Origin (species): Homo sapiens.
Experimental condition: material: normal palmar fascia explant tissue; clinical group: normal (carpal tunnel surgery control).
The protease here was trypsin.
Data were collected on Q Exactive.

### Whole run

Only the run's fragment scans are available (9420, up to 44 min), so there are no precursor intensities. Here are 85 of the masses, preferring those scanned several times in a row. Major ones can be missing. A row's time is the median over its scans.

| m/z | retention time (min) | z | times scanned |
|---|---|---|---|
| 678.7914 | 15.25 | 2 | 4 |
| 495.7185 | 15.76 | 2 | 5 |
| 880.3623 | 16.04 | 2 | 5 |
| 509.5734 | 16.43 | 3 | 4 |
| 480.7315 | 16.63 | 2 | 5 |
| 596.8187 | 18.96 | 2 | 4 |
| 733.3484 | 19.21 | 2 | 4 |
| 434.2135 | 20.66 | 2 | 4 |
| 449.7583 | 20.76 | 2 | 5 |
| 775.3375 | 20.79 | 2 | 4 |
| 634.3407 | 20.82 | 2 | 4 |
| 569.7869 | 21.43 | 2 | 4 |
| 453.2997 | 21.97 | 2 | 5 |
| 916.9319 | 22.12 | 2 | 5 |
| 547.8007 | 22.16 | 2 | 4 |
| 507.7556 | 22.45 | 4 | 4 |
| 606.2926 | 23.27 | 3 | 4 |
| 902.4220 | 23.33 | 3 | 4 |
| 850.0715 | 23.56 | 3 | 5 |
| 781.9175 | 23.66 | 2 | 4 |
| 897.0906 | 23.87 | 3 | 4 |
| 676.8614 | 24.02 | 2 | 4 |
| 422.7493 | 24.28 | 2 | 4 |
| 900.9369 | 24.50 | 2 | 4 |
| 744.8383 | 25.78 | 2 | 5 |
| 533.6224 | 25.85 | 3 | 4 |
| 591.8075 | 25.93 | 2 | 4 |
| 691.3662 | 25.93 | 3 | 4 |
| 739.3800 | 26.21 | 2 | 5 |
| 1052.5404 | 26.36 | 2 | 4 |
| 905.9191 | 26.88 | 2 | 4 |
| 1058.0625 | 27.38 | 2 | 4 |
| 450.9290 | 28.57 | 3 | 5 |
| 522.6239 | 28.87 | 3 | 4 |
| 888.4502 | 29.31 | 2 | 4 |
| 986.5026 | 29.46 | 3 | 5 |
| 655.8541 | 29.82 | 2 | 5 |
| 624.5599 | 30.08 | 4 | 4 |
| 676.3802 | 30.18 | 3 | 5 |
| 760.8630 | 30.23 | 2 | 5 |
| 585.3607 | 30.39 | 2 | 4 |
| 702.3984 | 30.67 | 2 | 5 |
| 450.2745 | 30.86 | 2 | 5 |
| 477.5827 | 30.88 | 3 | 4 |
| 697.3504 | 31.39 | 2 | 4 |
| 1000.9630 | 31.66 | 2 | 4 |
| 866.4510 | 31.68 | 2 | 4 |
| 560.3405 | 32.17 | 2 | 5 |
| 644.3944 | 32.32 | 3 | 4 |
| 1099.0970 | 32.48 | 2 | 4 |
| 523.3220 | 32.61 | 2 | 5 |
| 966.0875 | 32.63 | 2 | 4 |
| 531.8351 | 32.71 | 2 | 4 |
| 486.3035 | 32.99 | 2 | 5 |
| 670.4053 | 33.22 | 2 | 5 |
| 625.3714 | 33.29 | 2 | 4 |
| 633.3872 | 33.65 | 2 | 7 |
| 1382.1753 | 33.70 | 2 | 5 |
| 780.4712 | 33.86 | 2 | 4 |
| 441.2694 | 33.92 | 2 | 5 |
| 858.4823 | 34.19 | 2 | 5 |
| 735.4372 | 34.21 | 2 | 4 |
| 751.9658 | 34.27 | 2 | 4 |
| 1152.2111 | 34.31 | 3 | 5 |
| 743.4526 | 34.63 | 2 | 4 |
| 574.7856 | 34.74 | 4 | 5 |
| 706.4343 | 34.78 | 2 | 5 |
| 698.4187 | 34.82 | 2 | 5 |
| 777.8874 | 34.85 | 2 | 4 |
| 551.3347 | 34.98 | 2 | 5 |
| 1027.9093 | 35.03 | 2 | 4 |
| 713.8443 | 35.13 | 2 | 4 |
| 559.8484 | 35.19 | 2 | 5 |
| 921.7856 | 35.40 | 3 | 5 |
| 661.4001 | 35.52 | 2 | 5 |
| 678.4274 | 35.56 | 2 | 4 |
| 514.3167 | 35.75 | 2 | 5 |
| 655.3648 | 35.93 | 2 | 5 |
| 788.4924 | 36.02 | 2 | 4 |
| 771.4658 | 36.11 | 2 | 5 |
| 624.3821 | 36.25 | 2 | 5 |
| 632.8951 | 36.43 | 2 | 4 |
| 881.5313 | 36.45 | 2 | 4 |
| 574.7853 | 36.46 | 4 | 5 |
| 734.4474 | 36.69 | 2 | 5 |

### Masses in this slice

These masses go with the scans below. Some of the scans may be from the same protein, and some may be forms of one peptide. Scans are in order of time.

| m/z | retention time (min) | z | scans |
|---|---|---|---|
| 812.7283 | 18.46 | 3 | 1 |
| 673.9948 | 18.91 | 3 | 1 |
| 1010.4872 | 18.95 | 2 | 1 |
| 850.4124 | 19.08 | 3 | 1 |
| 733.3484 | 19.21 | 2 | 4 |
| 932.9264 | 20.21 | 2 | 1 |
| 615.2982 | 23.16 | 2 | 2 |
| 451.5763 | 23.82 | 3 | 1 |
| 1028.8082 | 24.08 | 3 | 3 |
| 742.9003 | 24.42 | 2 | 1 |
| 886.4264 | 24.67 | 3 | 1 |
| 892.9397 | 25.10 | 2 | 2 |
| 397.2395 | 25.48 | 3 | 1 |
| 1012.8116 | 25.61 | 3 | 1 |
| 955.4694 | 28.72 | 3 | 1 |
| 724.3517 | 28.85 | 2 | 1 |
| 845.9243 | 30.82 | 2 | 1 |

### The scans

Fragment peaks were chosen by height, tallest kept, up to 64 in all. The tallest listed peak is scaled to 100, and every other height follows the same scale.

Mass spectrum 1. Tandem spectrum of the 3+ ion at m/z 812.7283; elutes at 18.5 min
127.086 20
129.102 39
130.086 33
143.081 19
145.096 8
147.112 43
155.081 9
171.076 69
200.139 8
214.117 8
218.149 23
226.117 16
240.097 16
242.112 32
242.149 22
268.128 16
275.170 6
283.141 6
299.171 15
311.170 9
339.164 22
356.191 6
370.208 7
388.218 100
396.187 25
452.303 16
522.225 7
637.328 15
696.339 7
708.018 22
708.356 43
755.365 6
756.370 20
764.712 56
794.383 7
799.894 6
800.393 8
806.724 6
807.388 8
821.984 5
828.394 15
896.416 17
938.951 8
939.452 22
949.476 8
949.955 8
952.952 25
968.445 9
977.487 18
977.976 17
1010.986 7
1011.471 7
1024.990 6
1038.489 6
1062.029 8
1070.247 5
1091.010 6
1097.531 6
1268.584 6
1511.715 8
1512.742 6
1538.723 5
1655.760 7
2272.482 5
Peak annotations: {"129.102": "y1-H2O+", "130.086": "y1-NH3+", "147.112": "y1+", "200.139": "y2-H2O+", "218.149": "y2+", "226.117": "internal-GPA", "240.097": "b3-H2O+", "242.112": "internal-AGP[+15.9949]", "242.149": "internal-AGL", "268.128": "internal-P[+15.9949]GP", "275.170": "y3+", "283.141": "internal-GPAG", "299.171": "internal-GP[+15.9949]K", "339.164": "internal-P[+15.9949]GPA", "356.191": "internal-GP[+15.9949]KG", "370.208": "y4-H2O+", "388.218": "y4+", "396.187": "internal-P[+15.9949]GPAG", "522.225": "b7-H2O+", "756.370": "y16++", "764.712": "y25+++", "799.894": "y17++", "800.393": "y17++ isotope", "806.724": "precursor-H2O+++", "828.394": "y18++", "968.445": "b22++", "977.487": "y21++", "1024.990": "b23++", "1038.489": "b12+", "1511.715": "y16+"}
Hits:
* GSP[+15.9949]GPAGP[+15.9949]KGSP[+15.9949]GEAGRP[+15.9949]GEAGLP[+15.9949]GAK (tentative, 40%)

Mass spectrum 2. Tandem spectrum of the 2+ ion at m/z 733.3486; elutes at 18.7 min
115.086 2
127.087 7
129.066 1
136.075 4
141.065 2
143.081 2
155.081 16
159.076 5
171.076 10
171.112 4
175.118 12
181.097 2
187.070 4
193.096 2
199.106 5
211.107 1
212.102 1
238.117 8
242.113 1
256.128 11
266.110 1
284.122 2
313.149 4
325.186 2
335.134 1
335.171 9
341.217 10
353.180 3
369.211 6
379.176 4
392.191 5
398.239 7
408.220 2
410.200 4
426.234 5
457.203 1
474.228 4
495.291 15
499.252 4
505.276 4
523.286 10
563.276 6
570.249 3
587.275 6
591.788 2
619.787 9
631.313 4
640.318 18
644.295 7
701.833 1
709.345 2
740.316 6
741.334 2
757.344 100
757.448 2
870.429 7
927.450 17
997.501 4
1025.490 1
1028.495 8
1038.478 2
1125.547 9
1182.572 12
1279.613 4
Peak annotations: {"127.087": "internal-PG-CO", "143.081": "internal-P[+15.9949]G-CO", "155.081": "internal-PG", "159.076": "a2+", "171.076": "internal-P[+15.9949]G", "171.112": "internal-GL", "175.118": "y1+", "181.097": "internal-PT-H2O", "187.070": "b2+", "199.106": "internal-PT", "256.128": "a3+", "266.110": "b3-H2O+", "284.122": "b3+", "313.149": "internal-GPTG", "353.180": "internal-PGPT", "369.211": "internal-PTGL", "379.176": "y7++", "410.200": "internal-PGPTG", "457.203": "y4-NH3+", "474.228": "y4+", "523.286": "internal-PGPTGL", "563.276": "y11++", "570.249": "y5-NH3+", "587.275": "y5+", "591.788": "y12++", "631.313": "y13-H2O++", "640.318": "y13++", "644.295": "y6+", "709.345": "b8+", "740.316": "y7-NH3+", "757.344": "y7+", "870.429": "y8+", "927.450": "y9+", "1028.495": "y10+", "1125.547": "y11+", "1182.572": "y12+", "1279.613": "y13+"}
Hits:
* GEPGPTGLP[+15.9949]GP[+15.9949]P[+15.9949]GER (leaning, 75%)

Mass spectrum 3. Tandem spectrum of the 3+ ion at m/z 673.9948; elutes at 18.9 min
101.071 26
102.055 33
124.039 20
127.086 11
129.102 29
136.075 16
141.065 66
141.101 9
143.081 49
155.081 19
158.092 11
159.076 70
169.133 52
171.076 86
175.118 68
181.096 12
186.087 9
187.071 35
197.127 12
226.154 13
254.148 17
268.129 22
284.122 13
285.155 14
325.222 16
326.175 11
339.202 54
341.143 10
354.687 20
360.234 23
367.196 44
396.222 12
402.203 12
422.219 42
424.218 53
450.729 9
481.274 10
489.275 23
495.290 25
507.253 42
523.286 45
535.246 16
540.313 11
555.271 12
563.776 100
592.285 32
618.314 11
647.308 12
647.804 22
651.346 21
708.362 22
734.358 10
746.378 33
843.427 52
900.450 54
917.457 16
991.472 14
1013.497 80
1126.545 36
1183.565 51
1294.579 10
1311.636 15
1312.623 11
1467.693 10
Peak annotations: {"101.071": "imm(Q)", "102.055": "imm(E)", "127.086": "internal-GP-CO", "143.081": "internal-P[+15.9949]G-CO", "155.081": "internal-GP", "158.092": "y1-NH3+", "159.076": "a2+", "169.133": "internal-PV-CO", "171.076": "internal-P[+15.9949]G", "175.118": "y1+", "186.087": "internal-QG", "187.071": "b2+", "197.127": "internal-PV", "254.148": "internal-GPV", "268.129": "internal-P[+15.9949]GP", "284.122": "internal-GP[+15.9949]P[+15.9949]", "285.155": "internal-GVQ", "341.143": "internal-GP[+15.9949]P[+15.9949]G", "360.234": "y3+", "367.196": "internal-P[+15.9949]GPV", "422.219": "y8++", "424.218": "internal-P[+15.9949]GPVG", "450.729": "y9++", "481.274": "internal-PVGVQ", "489.275": "y4+", "507.253": "y10++", "523.286": "internal-P[+15.9949]GPVGV", "535.246": "b6-H2O+", "563.776": "y11++", "592.285": "y12++", "618.314": "y5+", "647.308": "y13-H2O++", "647.804": "y13-NH3++", "734.358": "y15++", "746.378": "y7+", "843.427": "y8+", "900.450": "y9+", "917.457": "y19++", "1013.497": "y10+", "1126.545": "y11+", "1183.565": "y12+", "1311.636": "y13+"}
Hits:
* GEP[+15.9949]GPVGVQGP[+15.9949]P[+15.9949]GPAGEEGKR (tentative, 40%)
* GEPGP[+15.9949]VGVQGP[+15.9949]P[+15.9949]GPAGEEGKR (doubtful, 35%)

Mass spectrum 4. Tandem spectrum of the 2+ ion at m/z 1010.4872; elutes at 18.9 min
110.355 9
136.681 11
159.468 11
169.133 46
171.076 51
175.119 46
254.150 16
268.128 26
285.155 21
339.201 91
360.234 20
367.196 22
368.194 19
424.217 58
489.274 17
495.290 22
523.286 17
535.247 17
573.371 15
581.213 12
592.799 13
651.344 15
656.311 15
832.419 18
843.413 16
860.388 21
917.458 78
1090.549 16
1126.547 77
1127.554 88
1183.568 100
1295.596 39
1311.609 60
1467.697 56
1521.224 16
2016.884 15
Peak annotations: {"171.076": "internal-P[+15.9949]G", "175.119": "y1+", "254.150": "internal-GPV", "268.128": "internal-P[+15.9949]GP", "285.155": "internal-GVQ", "360.234": "y3+", "367.196": "internal-P[+15.9949]GPV", "424.217": "internal-P[+15.9949]GPVG", "489.274": "y4+", "523.286": "internal-P[+15.9949]GPVGV", "535.247": "b6-H2O+", "656.311": "y13++", "832.419": "y17++", "917.458": "y19++", "1126.547": "y11+", "1127.554": "y11+ isotope", "1183.568": "y12+", "1311.609": "y13+", "1467.697": "y15+"}
Hits:
* GEP[+15.9949]GPVGVQGP[+15.9949]P[+15.9949]GPAGEEGKR (doubtful, 35%)

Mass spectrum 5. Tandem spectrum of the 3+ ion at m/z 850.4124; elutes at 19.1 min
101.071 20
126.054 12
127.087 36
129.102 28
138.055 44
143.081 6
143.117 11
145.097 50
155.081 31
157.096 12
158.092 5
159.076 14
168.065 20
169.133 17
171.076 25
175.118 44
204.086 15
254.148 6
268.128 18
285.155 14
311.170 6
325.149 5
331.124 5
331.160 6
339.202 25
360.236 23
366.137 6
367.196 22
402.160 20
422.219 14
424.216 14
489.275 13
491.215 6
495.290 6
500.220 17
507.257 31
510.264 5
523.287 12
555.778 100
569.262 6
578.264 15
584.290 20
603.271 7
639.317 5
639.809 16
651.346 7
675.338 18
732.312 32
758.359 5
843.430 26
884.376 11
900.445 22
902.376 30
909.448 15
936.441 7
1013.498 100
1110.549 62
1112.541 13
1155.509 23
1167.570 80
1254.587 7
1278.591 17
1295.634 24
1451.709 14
Peak annotations: no assignments
Hits: not identified

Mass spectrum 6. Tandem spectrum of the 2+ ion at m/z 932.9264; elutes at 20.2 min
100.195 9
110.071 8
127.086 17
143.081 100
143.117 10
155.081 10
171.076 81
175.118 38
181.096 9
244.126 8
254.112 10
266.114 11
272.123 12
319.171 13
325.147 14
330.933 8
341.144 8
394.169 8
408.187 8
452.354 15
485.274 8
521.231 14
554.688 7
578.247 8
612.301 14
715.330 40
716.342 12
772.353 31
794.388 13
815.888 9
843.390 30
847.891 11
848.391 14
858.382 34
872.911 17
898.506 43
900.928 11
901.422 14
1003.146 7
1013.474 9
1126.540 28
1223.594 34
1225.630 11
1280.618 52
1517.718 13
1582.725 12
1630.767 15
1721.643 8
Peak annotations: {"127.086": "internal-GP-CO", "143.081": "a2+", "155.081": "internal-GP", "171.076": "b2+", "175.118": "y1+", "266.114": "b3-H2O+", "319.171": "y3+", "325.147": "internal-GPP[+15.9949]G", "341.144": "b4+", "521.231": "b6-CH4SO+", "612.301": "y13++", "715.330": "y7+", "772.353": "y8+", "815.888": "y18-CH4SO++", "843.390": "y9+", "847.891": "y18++", "848.391": "y18++ isotope", "900.928": "precursor-CH4SO++", "901.422": "precursor-CH4SO++ isotope", "1126.540": "y12+", "1223.594": "y13+", "1280.618": "y14+", "1517.718": "y17-CH4SO+", "1630.767": "y18-CH4SO+"}
Hits:
* GP[+15.9949]P[+15.9949]GPM[+15.9949]GPP[+15.9949]GLAGPP[+15.9949]GESGR (doubtful, 35%)
* GP[+15.9949]P[+15.9949]GP[+15.9949]MGPP[+15.9949]GLAGPP[+15.9949]GESGR (doubtful, 30%)

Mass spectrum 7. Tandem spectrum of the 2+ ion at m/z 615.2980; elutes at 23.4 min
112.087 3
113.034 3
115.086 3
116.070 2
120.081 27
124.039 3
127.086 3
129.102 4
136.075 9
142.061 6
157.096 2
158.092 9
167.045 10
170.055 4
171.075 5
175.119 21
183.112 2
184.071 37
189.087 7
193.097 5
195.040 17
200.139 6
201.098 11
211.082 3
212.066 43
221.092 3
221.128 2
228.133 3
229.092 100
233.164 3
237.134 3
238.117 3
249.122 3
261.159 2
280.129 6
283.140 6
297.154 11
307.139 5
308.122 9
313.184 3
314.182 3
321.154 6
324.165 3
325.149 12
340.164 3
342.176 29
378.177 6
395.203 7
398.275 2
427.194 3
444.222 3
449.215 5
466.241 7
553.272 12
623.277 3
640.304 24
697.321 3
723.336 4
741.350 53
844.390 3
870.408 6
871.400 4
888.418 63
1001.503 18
Peak annotations: {"112.087": "imm(R-NH3)", "120.081": "imm(F)", "136.075": "imm(Y)", "158.092": "y1-NH3+", "171.075": "internal-TS-H2O", "175.119": "y1+", "189.087": "internal-TS", "193.097": "internal-GY-CO", "200.139": "internal-NL-CO", "201.098": "a2+", "211.082": "b2-H2O+", "212.066": "b2-NH3+", "221.092": "internal-GY", "221.128": "internal-FT-CO", "228.133": "internal-NL", "229.092": "b2+", "233.164": "internal-LF-CO", "249.122": "internal-FT", "261.159": "internal-LF", "314.182": "a3+", "321.154": "y2-NH3+", "324.165": "b3-H2O+", "325.149": "b3-NH3+", "342.176": "b3+", "378.177": "y3-NH3+", "395.203": "y3+", "449.215": "y4-NH3+", "466.241": "y4+", "553.272": "y5+", "623.277": "y6-NH3+", "640.304": "y6+", "723.336": "y7-H2O+", "741.350": "y7+", "870.408": "y8-H2O+", "871.400": "y8-NH3+", "888.418": "y8+", "1001.503": "y9+"}
Hits:
* NNLFTSSAGYR (confident, 99%)

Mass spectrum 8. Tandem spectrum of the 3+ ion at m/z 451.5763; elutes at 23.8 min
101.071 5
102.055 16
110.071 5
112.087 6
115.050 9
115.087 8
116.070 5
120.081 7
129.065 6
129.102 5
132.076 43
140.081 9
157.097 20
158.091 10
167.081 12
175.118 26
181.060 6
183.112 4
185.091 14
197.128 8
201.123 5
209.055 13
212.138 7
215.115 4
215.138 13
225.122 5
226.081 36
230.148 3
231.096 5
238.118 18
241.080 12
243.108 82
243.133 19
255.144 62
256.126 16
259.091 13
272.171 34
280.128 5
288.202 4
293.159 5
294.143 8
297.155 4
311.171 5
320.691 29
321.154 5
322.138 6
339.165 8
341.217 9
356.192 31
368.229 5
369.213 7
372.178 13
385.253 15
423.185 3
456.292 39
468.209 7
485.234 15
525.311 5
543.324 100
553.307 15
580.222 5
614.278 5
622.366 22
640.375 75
Peak annotations: {"101.071": "imm(Q)", "102.055": "imm(E)", "112.087": "imm(R-NH3)", "157.097": "internal-PS-CO", "158.091": "y1-NH3+", "167.081": "internal-PS-H2O", "175.118": "y1+", "185.091": "internal-PS", "197.128": "internal-VP", "215.115": "a2+", "215.138": "internal-LE-CO", "225.122": "internal-LE-H2O", "226.081": "b2-NH3+", "231.096": "internal-EE-CO", "241.080": "internal-EE-H2O", "243.108": "b2+", "243.133": "internal-LE", "255.144": "y2-NH3+", "259.091": "internal-EE", "272.171": "y2+", "320.691": "y6++", "339.165": "b3-NH3+", "356.192": "b3+", "368.229": "y3-NH3+", "369.213": "internal-PSAL", "372.178": "internal-LEE", "385.253": "y3+", "456.292": "y4+", "468.209": "b4-NH3+", "485.234": "b4+", "525.311": "y5-H2O+", "543.324": "y5+", "614.278": "b5+", "622.366": "y6-H2O+", "640.375": "y6+"}
Hits:
* NQLEEVPSALPR (confident, 99%)

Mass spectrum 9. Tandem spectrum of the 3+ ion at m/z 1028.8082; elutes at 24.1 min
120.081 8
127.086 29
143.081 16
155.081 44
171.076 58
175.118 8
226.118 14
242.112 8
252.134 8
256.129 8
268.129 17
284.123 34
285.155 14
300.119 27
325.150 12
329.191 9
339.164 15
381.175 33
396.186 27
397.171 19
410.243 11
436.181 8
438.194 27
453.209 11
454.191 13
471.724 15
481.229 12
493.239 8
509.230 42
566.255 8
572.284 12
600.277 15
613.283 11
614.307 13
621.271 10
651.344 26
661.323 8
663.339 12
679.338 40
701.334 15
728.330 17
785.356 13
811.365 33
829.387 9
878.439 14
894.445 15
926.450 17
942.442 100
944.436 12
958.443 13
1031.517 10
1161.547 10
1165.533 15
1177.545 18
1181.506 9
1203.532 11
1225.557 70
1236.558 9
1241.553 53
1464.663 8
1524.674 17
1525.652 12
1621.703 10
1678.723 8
Peak annotations: {"120.081": "imm(F)", "175.118": "y1+", "242.112": "internal-P[+15.9949]GA", "268.129": "internal-P[+15.9949]GP", "284.123": "internal-GEP", "300.119": "internal-P[+15.9949]GE", "325.150": "internal-GPP[+15.9949]G", "329.191": "y3+", "339.164": "internal-PP[+15.9949]GA", "381.175": "internal-P[+15.9949]GPP[+15.9949]", "396.186": "internal-P[+15.9949]GPQ", "397.171": "internal-PP[+15.9949]GE", "438.194": "internal-P[+15.9949]GPP[+15.9949]G", "453.209": "internal-P[+15.9949]GPQG", "454.191": "internal-P[+15.9949]GEPG", "471.724": "y10++", "509.230": "internal-P[+15.9949]GPP[+15.9949]GA", "600.277": "internal-P[+15.9949]GPQGF", "613.283": "y13++", "614.307": "y6+", "651.344": "a8+", "661.323": "b8-H2O+", "679.338": "b8+", "701.334": "y7+", "811.365": "y17++", "829.387": "y9+", "942.442": "y10+", "1203.532": "y25++", "1225.557": "y13+", "1524.674": "y16+", "1621.703": "y17+", "1678.723": "y18+"}
Hits:
* GLP[+15.9949]GPP[+15.9949]GAP[+15.9949]GPQGFQGPP[+15.9949]GEPGEP[+15.9949]GASGPMGPR (doubtful, 35%)

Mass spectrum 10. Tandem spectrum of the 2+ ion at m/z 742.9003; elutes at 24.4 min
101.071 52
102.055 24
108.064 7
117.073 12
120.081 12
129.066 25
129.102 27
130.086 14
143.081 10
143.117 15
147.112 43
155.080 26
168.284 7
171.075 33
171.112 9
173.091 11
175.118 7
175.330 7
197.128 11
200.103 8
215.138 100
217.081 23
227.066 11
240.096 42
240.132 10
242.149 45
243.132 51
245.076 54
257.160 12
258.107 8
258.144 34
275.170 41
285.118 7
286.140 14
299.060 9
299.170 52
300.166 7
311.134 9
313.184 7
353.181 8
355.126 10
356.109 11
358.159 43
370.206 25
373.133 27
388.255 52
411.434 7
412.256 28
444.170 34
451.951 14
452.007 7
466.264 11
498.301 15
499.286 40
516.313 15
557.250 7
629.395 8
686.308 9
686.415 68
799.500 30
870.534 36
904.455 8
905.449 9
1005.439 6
Peak annotations: {"101.071": "imm(Q)", "102.055": "imm(E)", "129.102": "y1-H2O+", "130.086": "y1-NH3+", "143.117": "internal-LG-CO", "147.112": "y1+", "171.112": "internal-LG", "200.103": "internal-QA", "215.138": "a2+", "217.081": "internal-ED-CO", "227.066": "internal-ED-H2O", "240.096": "internal-EQ-H2O", "242.149": "internal-IQ", "243.132": "b2+", "245.076": "internal-ED", "257.160": "y2-H2O+", "258.107": "internal-EQ", "258.144": "y2-NH3+", "275.170": "y2+", "299.170": "internal-GIQ", "313.184": "internal-QAL", "355.126": "internal-DEQ-H2O", "358.159": "b3+", "370.206": "internal-QLQ", "373.133": "internal-DEQ", "388.255": "y3+", "412.256": "internal-LGIQ", "444.170": "internal-DEQA", "498.301": "y4-H2O+", "499.286": "y4-NH3+", "516.313": "y4+", "629.395": "y5+", "686.415": "y6+", "799.500": "y7+", "870.534": "y8+"}
Hits:
* IEDEQALGIQLQK (confident, 99%)

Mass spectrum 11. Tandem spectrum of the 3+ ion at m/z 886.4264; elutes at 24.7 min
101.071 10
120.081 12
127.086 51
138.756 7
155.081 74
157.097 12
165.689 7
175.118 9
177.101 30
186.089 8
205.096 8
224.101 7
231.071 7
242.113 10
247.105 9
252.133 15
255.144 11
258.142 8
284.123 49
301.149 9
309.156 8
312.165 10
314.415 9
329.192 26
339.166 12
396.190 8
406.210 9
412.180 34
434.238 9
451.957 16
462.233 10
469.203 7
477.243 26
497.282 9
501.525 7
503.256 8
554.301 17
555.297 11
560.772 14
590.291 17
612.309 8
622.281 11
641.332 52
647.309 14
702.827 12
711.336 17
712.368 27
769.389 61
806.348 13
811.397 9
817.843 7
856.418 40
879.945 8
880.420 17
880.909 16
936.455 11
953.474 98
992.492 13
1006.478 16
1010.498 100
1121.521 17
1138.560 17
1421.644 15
Peak annotations: {"101.071": "imm(Q)", "120.081": "imm(F)", "127.086": "internal-GP-CO", "155.081": "internal-GP", "175.118": "y1+", "177.101": "a2+", "205.096": "b2+", "224.101": "internal-PGS-H2O", "242.113": "internal-PGS", "252.133": "internal-GPP", "255.144": "y2-NH3+", "258.142": "internal-SGL", "284.123": "internal-PGE", "309.156": "internal-GPPG", "312.165": "y3-NH3+", "329.192": "y3+", "339.166": "internal-PPGS", "406.210": "internal-PGPPG", "412.180": "internal-PGEQ", "434.238": "a5+", "462.233": "b5+", "469.203": "internal-PGEQG", "477.243": "y11++", "497.282": "y5+", "503.256": "internal-PPGPPG", "554.301": "y6+", "560.772": "y13-H2O++", "590.291": "b6+", "641.332": "y7+", "647.309": "b7+", "702.827": "y16-NH3++", "711.336": "y16++", "712.368": "y8+", "769.389": "y9+", "856.418": "y10+", "880.420": "y20++", "936.455": "y11-NH3+", "953.474": "y11+", "992.492": "y12-H2O+", "1010.498": "y12+", "1121.521": "y13-NH3+", "1138.560": "y13+"}
Hits:
* GFSGLQGPPGPPGSPGEQGPSGASGPAGPR (confident, 99%)

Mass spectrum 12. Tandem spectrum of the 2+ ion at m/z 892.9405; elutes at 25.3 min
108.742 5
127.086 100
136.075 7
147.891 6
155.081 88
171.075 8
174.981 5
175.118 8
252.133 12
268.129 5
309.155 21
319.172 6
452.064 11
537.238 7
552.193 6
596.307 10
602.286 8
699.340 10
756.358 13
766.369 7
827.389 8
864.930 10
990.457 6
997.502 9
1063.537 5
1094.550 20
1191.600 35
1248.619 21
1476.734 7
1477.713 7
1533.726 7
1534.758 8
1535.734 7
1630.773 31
Peak annotations: {"127.086": "a2+", "155.081": "b2+", "175.118": "y1+", "252.133": "b3+", "309.155": "b4+", "319.172": "y3+", "537.238": "b6+", "596.307": "y13++", "602.286": "y6+", "699.340": "y7+", "756.358": "y8+", "827.389": "y9+", "997.502": "y11+", "1094.550": "y12+", "1191.600": "y13+", "1248.619": "y14+", "1476.734": "y16+", "1533.726": "y17+", "1535.734": "b18-H2O+", "1630.773": "y18+"}
Hits:
* GPPGPMGPPGLAGPPGESGR (confident, 99%)

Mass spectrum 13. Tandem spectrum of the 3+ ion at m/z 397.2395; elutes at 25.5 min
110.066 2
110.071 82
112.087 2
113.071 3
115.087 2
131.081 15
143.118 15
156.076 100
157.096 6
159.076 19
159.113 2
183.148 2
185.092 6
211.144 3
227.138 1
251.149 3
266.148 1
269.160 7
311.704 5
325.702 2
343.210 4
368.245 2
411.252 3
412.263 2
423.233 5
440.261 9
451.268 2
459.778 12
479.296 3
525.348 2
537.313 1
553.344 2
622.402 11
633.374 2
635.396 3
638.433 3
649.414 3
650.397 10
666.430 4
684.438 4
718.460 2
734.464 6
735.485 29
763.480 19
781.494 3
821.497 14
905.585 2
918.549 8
Peak annotations: {"112.087": "imm(R-NH3)", "423.233": "y4-NH3+", "440.261": "y4+", "821.497": "b9+", "918.549": "b10+"}
Hits:
* ALLAPGLNAPPR (fairly confident, 90%)

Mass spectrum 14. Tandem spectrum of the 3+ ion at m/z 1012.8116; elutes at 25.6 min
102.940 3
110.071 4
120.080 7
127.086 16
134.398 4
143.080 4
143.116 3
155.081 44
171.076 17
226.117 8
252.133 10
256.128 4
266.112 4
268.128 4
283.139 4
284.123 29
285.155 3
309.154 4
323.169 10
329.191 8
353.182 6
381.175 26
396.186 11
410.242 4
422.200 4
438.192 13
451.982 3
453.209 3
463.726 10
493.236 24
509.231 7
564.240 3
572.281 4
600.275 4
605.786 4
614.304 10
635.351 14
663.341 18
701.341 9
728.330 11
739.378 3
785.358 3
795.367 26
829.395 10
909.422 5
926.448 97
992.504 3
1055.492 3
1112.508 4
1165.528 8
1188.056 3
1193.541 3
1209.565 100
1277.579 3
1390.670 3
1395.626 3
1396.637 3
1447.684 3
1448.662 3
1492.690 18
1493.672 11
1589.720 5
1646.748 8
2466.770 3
Peak annotations: {"120.080": "imm(F)", "127.086": "internal-GP-CO", "143.080": "internal-P[+15.9949]G-CO", "143.116": "a2+", "155.081": "internal-GP", "171.076": "internal-P[+15.9949]G", "226.117": "internal-PQ", "252.133": "internal-GPP", "266.112": "internal-PGE-H2O", "268.128": "internal-P[+15.9949]GP", "283.139": "internal-GPQ", "284.123": "internal-PGE", "309.154": "internal-GPPG", "323.169": "b4-H2O+", "329.191": "y3+", "381.175": "internal-PPGE", "396.186": "internal-P[+15.9949]GPQ", "422.200": "internal-P[+15.9949]GPPG", "453.209": "internal-P[+15.9949]GPQG", "463.726": "y10++", "493.236": "internal-P[+15.9949]GPPGA", "509.231": "internal-PGEPGA", "600.275": "internal-P[+15.9949]GPQGF", "614.304": "y6+", "635.351": "a8+", "663.341": "b8+", "701.341": "y7+", "795.367": "y17++", "829.395": "y9+", "909.422": "y10-NH3+", "926.448": "y10+", "1055.492": "y11+", "1112.508": "y12+", "1209.565": "y13+", "1390.670": "b15+", "1395.626": "y15+", "1396.637": "y15+ isotope", "1447.684": "b16+", "1492.690": "y16+", "1589.720": "y17+", "1646.748": "y18+"}
Hits:
* GLP[+15.9949]GPPGAP[+15.9949]GPQGFQGPPGEPGEPGASGPMGPR (doubtful, 35%)

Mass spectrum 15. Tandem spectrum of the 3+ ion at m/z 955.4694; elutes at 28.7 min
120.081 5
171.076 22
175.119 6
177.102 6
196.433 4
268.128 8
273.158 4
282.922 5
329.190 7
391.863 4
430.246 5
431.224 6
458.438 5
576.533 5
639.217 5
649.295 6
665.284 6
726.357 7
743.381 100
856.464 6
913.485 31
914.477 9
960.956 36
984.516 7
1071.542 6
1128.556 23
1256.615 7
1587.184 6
Peak annotations: {"120.081": "imm(F)", "171.076": "internal-P[+15.9949]G", "175.119": "y1+", "177.102": "a2+", "268.128": "internal-P[+15.9949]GP", "329.190": "y3+", "726.357": "y7-NH3+", "743.381": "y7+", "856.464": "y8+", "913.485": "y9+", "960.956": "y20++", "984.516": "y10+", "1071.542": "y11+", "1128.556": "y12+", "1256.615": "y13+"}
Hits:
* GFTGLQGLP[+15.9949]GPP[+15.9949]GPNGEQGSAGIP[+15.9949]GPFGPR (doubtful, 30%)

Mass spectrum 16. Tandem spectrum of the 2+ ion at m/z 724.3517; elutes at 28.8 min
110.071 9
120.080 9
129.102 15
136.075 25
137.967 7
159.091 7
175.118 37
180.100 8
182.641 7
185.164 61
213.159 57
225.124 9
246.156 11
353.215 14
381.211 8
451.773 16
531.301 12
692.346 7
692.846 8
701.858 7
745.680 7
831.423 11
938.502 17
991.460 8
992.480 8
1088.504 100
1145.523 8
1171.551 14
Peak annotations: {"159.091": "imm(W)", "175.118": "y1+", "185.164": "a2+", "213.159": "b2+", "246.156": "y2+", "531.301": "y4+", "692.346": "precursor-CH4SO++", "692.846": "precursor-CH4SO++ isotope", "831.423": "y6+", "991.460": "y7+", "1088.504": "y8+"}
Hits:
* VIM[+15.9949]PC[+57.0215]NWWVAR (confident, 99%)

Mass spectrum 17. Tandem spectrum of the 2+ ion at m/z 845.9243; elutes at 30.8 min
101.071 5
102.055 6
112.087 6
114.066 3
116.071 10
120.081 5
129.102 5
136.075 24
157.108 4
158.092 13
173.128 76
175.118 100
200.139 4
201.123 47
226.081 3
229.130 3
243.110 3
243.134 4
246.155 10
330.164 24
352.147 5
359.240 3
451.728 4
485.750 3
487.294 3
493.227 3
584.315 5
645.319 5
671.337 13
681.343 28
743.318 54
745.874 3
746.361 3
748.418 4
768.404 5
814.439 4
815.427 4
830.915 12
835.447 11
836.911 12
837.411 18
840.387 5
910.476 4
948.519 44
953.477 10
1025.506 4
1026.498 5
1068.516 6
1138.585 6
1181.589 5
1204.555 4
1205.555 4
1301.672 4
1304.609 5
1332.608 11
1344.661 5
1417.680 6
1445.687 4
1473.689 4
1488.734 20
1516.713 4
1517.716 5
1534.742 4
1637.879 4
Peak annotations: {"101.071": "imm(Q)", "102.055": "imm(E)", "112.087": "imm(R-NH3)", "120.081": "imm(F)", "136.075": "imm(Y)", "157.108": "y1-H2O+", "158.092": "y1-NH3+", "173.128": "a2+", "175.118": "y1+", "201.123": "b2+", "229.130": "y2-NH3+", "243.110": "internal-NQ", "243.134": "internal-LE", "246.155": "y2+", "330.164": "b3+", "359.240": "y3+", "487.294": "y4+", "493.227": "b4+", "584.315": "y5-NH3+", "681.343": "y11++", "743.318": "b6+", "745.874": "y12++", "748.418": "y6+", "835.447": "y7+", "836.911": "precursor-H2O++", "837.411": "precursor-NH3++", "948.519": "y8+", "1068.516": "y9-NH3+", "1181.589": "y10-NH3+", "1204.555": "b10+", "1205.555": "b10+ isotope", "1304.609": "a11+", "1332.608": "b11+", "1344.661": "y11-NH3+", "1445.687": "b12+", "1473.689": "y12-NH3+", "1488.734": "a13+", "1516.713": "b13+", "1517.716": "b13+ isotope"}
Hits:
* SLEYLDLSFNQIAR with a sodium ion in place of a proton (+21.982 Da) (unlocalised) (fairly confident, 90%)

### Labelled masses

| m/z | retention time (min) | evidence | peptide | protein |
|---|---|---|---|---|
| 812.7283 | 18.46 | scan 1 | GSP[+15.9949]GPAGP[+15.9949]KGSP[+15.9949]GEAGRP[+15.9949]GEAGLP[+15.9949]GAK (only a guess) | COL1A1, if the peptide is right |
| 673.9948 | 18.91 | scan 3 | GEP[+15.9949]GPVGVQGP[+15.9949]P[+15.9949]GPAGEEGKR (only a guess) | COL1A1, if the peptide is right |
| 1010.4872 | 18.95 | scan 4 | GEP[+15.9949]GPVGVQGP[+15.9949]P[+15.9949]GPAGEEGKR (only a guess) | COL1A1, if the peptide is right |
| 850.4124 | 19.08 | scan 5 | unknown | - |
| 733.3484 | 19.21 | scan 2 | GEPGPTGLP[+15.9949]GP[+15.9949]P[+15.9949]GER (uncertain) | COL1A1, if the peptide is right |
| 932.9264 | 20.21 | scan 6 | GP[+15.9949]P[+15.9949]GPM[+15.9949]GPP[+15.9949]GLAGPP[+15.9949]GESGR (only a guess) | COL1A1, if the peptide is right |
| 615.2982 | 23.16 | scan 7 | NNLFTSSAGYR | COL6A3 |
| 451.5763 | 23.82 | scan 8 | NQLEEVPSALPR | PRELP |
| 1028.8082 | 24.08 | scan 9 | GLP[+15.9949]GPP[+15.9949]GAP[+15.9949]GPQGFQGPP[+15.9949]GEPGEP[+15.9949]GASGPMGPR (only a guess) | COL1A1, if the peptide is right |
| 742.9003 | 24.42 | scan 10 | IEDEQALGIQLQK | MYH2 |
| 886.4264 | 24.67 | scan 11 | GFSGLQGPPGPPGSPGEQGPSGASGPAGPR | COL1A1 |
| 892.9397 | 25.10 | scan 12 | GPPGPMGPPGLAGPPGESGR | COL1A1 |
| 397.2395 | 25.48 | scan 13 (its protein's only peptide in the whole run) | ALLAPGLNAPPR | LENG9 (rests on one peptide) |
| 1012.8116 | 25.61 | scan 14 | GLP[+15.9949]GPPGAP[+15.9949]GPQGFQGPPGEPGEPGASGPMGPR (only a guess) | COL1A1, if the peptide is right |
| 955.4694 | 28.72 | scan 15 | GFTGLQGLP[+15.9949]GPP[+15.9949]GPNGEQGSAGIP[+15.9949]GPFGPR (only a guess) | COL5A2, if the peptide is right |
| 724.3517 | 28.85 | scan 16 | VIM[+15.9949]PC[+57.0215]NWWVAR | TNMD |
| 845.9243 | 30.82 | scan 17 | SLEYLDLSFNQIAR and a sodium ion in place of a proton (+21.982 Da), position not fixed by the fragments | LUM |

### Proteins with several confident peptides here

- Scans 11 and 12: 2 peptides of Collagen alpha-1(I) chain (COL1A1, P02452). These scans cover residues 995-1014 and 1112-1141 of its 1464 residues. Scans 1, 2, 3, 4, 6, 9 and 14 may belong here too.